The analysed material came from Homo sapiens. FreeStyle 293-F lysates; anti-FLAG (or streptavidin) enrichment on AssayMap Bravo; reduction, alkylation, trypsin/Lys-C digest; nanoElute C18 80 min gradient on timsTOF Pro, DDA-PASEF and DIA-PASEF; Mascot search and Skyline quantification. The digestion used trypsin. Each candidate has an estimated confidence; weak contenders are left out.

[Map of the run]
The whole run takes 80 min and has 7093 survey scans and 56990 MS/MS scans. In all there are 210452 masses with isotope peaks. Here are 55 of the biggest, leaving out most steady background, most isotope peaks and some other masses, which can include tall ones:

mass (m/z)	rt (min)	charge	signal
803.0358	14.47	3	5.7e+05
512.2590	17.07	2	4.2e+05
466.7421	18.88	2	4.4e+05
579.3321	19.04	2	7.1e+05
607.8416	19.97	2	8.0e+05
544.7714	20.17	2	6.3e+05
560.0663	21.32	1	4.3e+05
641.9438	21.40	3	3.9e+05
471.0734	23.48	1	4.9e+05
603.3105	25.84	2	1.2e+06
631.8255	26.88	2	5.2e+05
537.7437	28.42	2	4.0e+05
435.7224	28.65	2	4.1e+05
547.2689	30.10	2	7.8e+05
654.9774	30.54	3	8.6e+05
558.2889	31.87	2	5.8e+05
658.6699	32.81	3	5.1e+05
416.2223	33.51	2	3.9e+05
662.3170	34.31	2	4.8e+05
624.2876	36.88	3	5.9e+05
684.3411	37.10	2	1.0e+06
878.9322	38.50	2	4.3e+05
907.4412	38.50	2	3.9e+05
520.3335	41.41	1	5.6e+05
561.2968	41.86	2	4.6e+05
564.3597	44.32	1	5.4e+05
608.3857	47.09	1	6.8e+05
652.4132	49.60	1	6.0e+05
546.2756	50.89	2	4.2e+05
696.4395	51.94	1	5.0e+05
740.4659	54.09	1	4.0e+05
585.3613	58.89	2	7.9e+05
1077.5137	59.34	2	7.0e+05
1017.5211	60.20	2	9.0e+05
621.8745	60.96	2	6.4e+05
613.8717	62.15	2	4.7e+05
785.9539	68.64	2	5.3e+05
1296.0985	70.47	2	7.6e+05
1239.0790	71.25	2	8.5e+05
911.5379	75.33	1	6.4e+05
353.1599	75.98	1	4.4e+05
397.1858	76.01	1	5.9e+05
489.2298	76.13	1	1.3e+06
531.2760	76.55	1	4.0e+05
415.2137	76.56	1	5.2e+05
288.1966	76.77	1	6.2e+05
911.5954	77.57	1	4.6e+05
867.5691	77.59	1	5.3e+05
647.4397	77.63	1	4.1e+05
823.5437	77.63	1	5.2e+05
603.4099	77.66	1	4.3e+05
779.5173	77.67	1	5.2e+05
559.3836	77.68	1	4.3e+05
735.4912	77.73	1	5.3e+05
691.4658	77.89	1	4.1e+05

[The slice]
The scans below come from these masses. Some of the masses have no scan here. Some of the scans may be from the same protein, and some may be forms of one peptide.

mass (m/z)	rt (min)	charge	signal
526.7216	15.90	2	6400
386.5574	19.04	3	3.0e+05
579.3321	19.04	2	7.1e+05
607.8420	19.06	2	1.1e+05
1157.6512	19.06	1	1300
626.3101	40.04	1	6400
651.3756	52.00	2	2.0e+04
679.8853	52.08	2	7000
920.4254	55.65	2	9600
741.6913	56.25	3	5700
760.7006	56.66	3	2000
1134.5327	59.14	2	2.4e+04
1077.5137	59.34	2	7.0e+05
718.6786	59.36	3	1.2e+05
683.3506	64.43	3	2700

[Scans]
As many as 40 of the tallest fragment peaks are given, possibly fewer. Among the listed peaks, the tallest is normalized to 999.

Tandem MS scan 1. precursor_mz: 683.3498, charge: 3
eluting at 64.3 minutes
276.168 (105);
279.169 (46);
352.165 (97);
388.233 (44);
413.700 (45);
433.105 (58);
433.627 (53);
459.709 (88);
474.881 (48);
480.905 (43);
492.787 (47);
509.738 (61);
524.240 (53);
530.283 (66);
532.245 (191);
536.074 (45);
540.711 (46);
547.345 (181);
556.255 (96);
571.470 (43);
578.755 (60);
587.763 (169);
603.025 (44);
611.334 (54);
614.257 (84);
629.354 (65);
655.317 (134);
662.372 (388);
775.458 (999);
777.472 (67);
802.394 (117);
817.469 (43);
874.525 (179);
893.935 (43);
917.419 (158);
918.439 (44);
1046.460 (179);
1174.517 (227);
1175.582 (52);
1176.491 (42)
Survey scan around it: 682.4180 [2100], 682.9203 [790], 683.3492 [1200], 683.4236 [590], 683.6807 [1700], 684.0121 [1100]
Interpretation: [+57.0215]-FVDHVFDEQVIDSLTVK
Chance of being right: 30%
Competing matches: FVDH[+57.0215]VFDEQVIDSLTVK, probability 30%; FVD[+57.0215]HVFDEQVIDSLTVK, probability 5%
Positional isomers that this scan does not fully resolve.
Fragment matches (top candidate):
276.168 → a2
352.165 → int VDH
388.233 → y7++
492.787 → y9-H2O++
547.345 → y5
556.255 → b4
578.755 → b9-H2O++
587.763 → b9++
655.317 → b5
662.372 → y6
775.458 → y7
802.394 → b6
874.525 → y8
917.419 → b7
1046.460 → b8
1174.517 → b9

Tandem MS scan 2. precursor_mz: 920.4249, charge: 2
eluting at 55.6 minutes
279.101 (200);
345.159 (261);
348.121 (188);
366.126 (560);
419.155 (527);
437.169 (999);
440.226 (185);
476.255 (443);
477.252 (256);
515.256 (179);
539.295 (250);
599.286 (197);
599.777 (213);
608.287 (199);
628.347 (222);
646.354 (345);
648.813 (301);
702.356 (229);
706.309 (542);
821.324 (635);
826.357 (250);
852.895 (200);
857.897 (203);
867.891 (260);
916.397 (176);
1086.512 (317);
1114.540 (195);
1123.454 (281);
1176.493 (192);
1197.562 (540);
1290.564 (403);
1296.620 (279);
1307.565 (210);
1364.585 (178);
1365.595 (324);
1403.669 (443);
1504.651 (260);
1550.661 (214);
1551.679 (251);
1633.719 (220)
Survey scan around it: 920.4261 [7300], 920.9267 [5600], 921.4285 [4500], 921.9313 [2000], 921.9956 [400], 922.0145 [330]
Interpretation: YDSAPATDGSGTALGWTVA
Chance of being right: 99%
Fragment matches:
279.101 → b2
348.121 → b3-H2O
366.126 → b3
419.155 → b4-H2O
437.169 → b4
476.255 → y4
515.256 → y5-H2O
628.347 → y6-H2O
646.354 → y6
706.309 → b7
821.324 → b8
1123.454 → b12
1176.493 → b13-H2O
1307.565 → b14
1364.585 → b15
1403.669 → y15
1550.661 → b16
1633.719 → b17-H2O

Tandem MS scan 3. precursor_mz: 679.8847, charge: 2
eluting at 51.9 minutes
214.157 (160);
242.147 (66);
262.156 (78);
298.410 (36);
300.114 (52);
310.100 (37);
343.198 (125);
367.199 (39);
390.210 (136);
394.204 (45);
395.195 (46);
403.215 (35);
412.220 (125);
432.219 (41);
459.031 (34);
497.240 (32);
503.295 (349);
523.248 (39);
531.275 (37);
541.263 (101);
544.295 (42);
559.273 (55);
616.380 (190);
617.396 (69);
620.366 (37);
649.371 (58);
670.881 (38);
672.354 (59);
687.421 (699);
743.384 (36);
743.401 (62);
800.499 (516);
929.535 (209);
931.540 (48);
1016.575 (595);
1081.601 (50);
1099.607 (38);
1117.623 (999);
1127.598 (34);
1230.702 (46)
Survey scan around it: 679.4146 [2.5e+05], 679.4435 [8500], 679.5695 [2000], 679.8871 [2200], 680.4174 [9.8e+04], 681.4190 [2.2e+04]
Interpretation: [+57.0215]-ALTSEIALLQSR
Chance of being right: 85%
Fragment matches:
214.157 → a2
242.147 → b2
262.156 → y2
343.198 → b3
390.210 → y3
412.220 → b4-H2O
503.295 → y4
531.275 → a5
541.263 → b5-H2O
559.273 → b5
616.380 → y5
670.881 → precursor-H2O++
672.354 → b6
687.421 → y6
743.401 → b7
800.499 → y7
929.535 → y8
1016.575 → y9
1099.607 → y10-H2O
1117.623 → y10
1230.702 → y11

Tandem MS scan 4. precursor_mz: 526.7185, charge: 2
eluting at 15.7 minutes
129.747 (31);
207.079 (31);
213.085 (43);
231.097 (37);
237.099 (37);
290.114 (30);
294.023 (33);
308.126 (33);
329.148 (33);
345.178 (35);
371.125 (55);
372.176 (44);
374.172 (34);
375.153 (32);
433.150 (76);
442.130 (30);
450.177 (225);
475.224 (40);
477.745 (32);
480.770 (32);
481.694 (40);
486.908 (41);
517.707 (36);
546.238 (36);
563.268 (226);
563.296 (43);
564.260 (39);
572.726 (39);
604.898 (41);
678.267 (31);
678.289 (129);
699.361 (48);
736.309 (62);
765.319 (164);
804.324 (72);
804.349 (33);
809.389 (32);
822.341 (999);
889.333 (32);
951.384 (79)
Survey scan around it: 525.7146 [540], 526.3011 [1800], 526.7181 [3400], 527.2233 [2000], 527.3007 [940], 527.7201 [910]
Interpretation: TEGSDLC[+57.0215]DR
Chance of being right: 99%
Fragment matches:
213.085 → b2-H2O
231.097 → b2
375.153 → b4
433.150 → y3-NH3
450.177 → y3
546.238 → y4-NH3
678.289 → y5
765.319 → y6
804.324 → y7-H2O
822.341 → y7
951.384 → y8

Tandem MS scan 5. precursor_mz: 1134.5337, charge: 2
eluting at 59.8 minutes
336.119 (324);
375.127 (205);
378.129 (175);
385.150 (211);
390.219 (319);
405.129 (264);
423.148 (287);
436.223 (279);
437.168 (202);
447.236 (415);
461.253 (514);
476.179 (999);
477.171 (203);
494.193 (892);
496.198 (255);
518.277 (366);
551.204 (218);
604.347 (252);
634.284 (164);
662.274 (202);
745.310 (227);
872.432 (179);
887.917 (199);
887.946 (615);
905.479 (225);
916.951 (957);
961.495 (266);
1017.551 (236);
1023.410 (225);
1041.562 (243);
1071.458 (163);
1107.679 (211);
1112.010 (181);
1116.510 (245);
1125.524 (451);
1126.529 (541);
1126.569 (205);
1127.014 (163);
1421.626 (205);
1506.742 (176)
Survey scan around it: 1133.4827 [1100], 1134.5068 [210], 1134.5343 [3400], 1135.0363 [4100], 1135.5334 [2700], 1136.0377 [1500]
Interpretation: YDSAPATDGSGTALGWTVAWKN
Chance of being right: 60%
Fragment matches:
437.168 → b4
447.236 → y3
518.277 → y4
961.495 → y8
1125.524 → precursor-H2O++

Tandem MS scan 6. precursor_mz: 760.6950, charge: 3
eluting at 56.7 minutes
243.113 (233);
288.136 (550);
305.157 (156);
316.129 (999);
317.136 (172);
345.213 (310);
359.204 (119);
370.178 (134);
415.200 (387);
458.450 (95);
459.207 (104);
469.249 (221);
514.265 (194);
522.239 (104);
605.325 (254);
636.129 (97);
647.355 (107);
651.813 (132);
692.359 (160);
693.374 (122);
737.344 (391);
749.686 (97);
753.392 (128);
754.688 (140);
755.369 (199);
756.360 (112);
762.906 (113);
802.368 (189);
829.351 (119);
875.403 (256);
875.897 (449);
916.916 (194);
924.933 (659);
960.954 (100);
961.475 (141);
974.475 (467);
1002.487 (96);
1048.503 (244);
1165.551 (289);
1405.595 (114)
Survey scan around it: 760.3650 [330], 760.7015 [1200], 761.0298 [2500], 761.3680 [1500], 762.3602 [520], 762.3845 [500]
Interpretation: none found

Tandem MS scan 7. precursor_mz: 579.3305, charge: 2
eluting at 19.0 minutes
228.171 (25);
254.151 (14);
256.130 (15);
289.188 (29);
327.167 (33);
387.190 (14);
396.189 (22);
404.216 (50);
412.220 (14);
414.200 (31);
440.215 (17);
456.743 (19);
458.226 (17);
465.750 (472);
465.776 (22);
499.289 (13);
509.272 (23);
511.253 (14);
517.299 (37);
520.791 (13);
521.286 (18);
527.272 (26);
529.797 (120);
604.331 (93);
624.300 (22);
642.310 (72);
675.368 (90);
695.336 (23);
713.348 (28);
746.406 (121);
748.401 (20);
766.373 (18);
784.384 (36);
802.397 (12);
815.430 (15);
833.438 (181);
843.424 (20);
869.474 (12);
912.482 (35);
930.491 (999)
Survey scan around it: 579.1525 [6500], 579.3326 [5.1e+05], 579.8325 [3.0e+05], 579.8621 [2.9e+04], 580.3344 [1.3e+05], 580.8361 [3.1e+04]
Interpretation: VKPSAASIDAAK
Chance of being right: 99%
Fragment matches:
228.171 → b2
256.130 → int PSA
289.188 → y3
327.167 → int PSAA
387.190 → y4-NH3
404.216 → y4
414.200 → int PSAAS
456.743 → y10-H2O++
465.750 → y10++
499.289 → y5-H2O
517.299 → y5
520.791 → y11-H2O++
521.286 → y11-NH3++
529.797 → y11++
604.331 → y6
675.368 → y7
746.406 → y8
815.430 → y9-H2O
833.438 → y9
869.474 → b9
912.482 → y10-H2O
930.491 → y10

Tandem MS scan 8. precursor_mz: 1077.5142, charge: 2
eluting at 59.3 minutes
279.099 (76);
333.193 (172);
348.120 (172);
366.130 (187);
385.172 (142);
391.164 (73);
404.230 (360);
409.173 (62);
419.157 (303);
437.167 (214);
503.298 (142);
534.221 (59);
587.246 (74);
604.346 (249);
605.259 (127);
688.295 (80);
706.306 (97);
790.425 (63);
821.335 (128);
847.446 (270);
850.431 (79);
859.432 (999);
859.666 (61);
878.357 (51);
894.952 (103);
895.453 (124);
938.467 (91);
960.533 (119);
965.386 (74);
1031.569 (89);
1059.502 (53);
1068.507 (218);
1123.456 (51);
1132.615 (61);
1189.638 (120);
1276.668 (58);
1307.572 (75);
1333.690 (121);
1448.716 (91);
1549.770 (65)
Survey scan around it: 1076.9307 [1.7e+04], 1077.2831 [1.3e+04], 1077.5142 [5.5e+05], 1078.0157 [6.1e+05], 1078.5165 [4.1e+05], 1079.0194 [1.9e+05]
Relative to scan 2, the neutral mass is about 314.18 Da heavier. The peaks in common include scan 2's b2, b3, b4, b7, b8, b12 and b14. Shifted by that mass: that scan's y4 to 790.425 (y6 here), y6 to 960.533 (y8 here).
Interpretation: YDSAPATDGSGTALGWTVAWK
Chance of being right: 99%
Fragment matches:
279.099 → b2
333.193 → y2
348.120 → b3-H2O
366.130 → b3
385.172 → int PATD
404.230 → y3
409.173 → a4
419.157 → b4-H2O
437.167 → b4
503.298 → y4
534.221 → b5
587.246 → b6-H2O
604.346 → y5
605.259 → b6
688.295 → b7-H2O
706.306 → b7
790.425 → y6
821.335 → b8
847.446 → y7
850.431 → y17-H2O++
859.432 → y17++
878.357 → b9
894.952 → y18++
895.453 → y18++ isotope
938.467 → y19++
960.533 → y8
965.386 → b10
1031.569 → y9
1068.507 → precursor-H2O++
1123.456 → b12
1132.615 → y10
1189.638 → y11
1276.668 → y12
1307.572 → b14
1333.690 → y13
1448.716 → y14
1549.770 → y15

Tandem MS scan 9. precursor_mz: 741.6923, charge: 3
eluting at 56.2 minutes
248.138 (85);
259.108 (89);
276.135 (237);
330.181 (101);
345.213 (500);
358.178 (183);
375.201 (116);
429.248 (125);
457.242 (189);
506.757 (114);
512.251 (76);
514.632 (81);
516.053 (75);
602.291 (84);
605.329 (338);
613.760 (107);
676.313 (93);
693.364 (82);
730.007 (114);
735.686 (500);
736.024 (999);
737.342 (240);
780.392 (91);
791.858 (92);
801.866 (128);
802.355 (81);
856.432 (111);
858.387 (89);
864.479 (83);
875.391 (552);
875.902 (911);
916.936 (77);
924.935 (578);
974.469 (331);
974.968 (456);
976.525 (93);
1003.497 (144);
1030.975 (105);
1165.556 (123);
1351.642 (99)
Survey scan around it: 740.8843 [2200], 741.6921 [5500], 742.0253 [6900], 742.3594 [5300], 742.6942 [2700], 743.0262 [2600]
Interpretation: QFVVFEGNHYFYSPYPTK
Chance of being right: 99%
Fragment matches:
248.138 → a2
259.108 → b2-NH3
276.135 → b2
345.213 → y3
358.178 → b3-NH3
375.201 → b3
457.242 → b4-NH3
602.291 → b10-H2O++
605.329 → y5
676.313 → b11-NH3++
735.686 → precursor-H2O+++
736.024 → precursor-NH3+++
737.342 → y12++
801.866 → y13++
858.387 → b14++
875.391 → y14++
924.935 → y15++
974.469 → y16++
974.968 → y16++ isotope
1165.556 → y9

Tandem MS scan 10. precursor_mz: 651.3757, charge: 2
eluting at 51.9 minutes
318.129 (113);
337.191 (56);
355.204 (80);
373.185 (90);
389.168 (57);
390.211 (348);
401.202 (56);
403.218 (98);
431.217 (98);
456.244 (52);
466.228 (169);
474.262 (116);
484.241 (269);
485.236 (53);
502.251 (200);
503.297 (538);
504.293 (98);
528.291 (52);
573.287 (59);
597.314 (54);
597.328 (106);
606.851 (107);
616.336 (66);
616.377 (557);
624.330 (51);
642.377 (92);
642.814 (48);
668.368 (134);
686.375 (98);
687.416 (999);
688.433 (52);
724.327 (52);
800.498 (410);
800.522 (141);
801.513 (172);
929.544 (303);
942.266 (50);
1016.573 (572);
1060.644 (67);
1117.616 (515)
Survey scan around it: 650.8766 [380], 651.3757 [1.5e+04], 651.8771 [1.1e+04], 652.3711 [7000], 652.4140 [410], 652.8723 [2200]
Relative to scan 3, this peptide measures about 57.02 Da lighter. Recurring here: scan 3's y3, y4, y5, y6, y7, y8, y9 and y10. Moved by the same mass: scan 3's b5 to 502.251, b7 to 686.375.
Interpretation: ALTSEIALLQSR
Chance of being right: 99%
Fragment matches:
318.129 → int TSE
373.185 → y3-NH3
390.211 → y3
401.202 → int SEIA
431.217 → int LTSE
484.241 → b5-H2O
502.251 → b5
503.297 → y4
597.328 → b6-H2O
606.851 → y11-H2O++
616.377 → y5
642.377 → precursor-H2O++
668.368 → b7-H2O
686.375 → b7
687.416 → y6
800.498 → y7
929.544 → y8
1016.573 → y9
1117.616 → y10

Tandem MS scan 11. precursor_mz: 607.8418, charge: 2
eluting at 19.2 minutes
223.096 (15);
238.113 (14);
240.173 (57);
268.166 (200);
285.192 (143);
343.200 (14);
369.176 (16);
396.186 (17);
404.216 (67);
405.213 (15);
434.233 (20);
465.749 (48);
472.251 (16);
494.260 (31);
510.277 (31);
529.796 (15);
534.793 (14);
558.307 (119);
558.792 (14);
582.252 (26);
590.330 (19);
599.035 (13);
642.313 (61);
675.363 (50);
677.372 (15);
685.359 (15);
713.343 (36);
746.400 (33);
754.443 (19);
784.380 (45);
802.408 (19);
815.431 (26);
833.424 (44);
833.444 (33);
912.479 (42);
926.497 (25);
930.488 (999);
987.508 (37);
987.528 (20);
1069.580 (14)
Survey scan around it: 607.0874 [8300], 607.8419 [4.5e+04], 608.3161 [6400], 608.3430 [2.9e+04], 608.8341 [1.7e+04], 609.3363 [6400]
Relative to scan 7, the neutral mass is about 57.02 Da heavier. The peaks in common include that scan's y4, y7, y8, y9, y10, y10++ and y11++. Moved by the same mass: scan 7's b2 to 285.192, b9 to 926.497.
Interpretation: [+57.0215]-VKPSAASIDAAK
Chance of being right: 65%
Competing matches: VK[+57.0215]PSAASIDAAK, probability 5%
Positional isomers that this scan does not fully resolve.
Fragment matches (top candidate):
268.166 → b2-NH3
285.192 → b2
343.200 → int AASI
404.216 → y4
465.749 → y10++
529.796 → y11++
534.793 → b11++
675.363 → y7
746.400 → y8
815.431 → y9-H2O
833.444 → y9
912.479 → y10-H2O
926.497 → b9
930.488 → y10

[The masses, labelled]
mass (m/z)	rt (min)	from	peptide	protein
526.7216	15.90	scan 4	TEGSDLC[+57.0215]DR	RPN1
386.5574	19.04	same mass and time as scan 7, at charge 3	VKPSAASIDAAK	Streptavidin (P22629) of Streptomyces avidinii, a contaminant
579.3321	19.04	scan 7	VKPSAASIDAAK	Streptavidin (P22629) of Streptomyces avidinii, a contaminant
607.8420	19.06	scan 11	[+57.0215]-VKPSAASIDAAK (uncertain)	Streptavidin (P22629) of Streptomyces avidinii, a contaminant, if the peptide is right
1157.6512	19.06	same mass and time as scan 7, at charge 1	VKPSAASIDAAK	Streptavidin (P22629) of Streptomyces avidinii, a contaminant
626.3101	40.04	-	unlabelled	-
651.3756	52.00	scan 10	ALTSEIALLQSR	RPN1
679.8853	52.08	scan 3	[+57.0215]-ALTSEIALLQSR	RPN1
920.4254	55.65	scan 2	YDSAPATDGSGTALGWTVA	Streptavidin (P22629) of Streptomyces avidinii, a contaminant
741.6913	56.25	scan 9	QFVVFEGNHYFYSPYPTK	RPN1
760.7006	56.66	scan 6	unlabelled	-
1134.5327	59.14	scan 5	YDSAPATDGSGTALGWTVAWKN (uncertain)	Streptavidin (P22629) of Streptomyces avidinii, a contaminant, if the peptide is right
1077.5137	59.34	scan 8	YDSAPATDGSGTALGWTVAWK	Streptavidin (P22629) of Streptomyces avidinii, a contaminant
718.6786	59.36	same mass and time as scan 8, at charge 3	YDSAPATDGSGTALGWTVAWK	Streptavidin (P22629) of Streptomyces avidinii, a contaminant
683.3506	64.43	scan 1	[+57.0215]-FVDHVFDEQVIDSLTVK (only a guess)	RPN1, if the peptide is right

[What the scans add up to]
- Scans 2, 7 and 8: 3 peptides of Streptavidin (P22629, Streptomyces avidinii), a common contaminant. These scans cover residues 84-104 and 157-168 of its 183 residues. Scans 5 and 11 may belong here too.
- Scans 3, 4, 9 and 10: 3 peptides of Dolichyl-diphosphooligosaccharide--protein glycosyltransferase subunit 1 (RPN1, P04843). These scans cover residues 152-169, 525-536 and 539-547 of its 607 residues. Scan 1 may belong here too.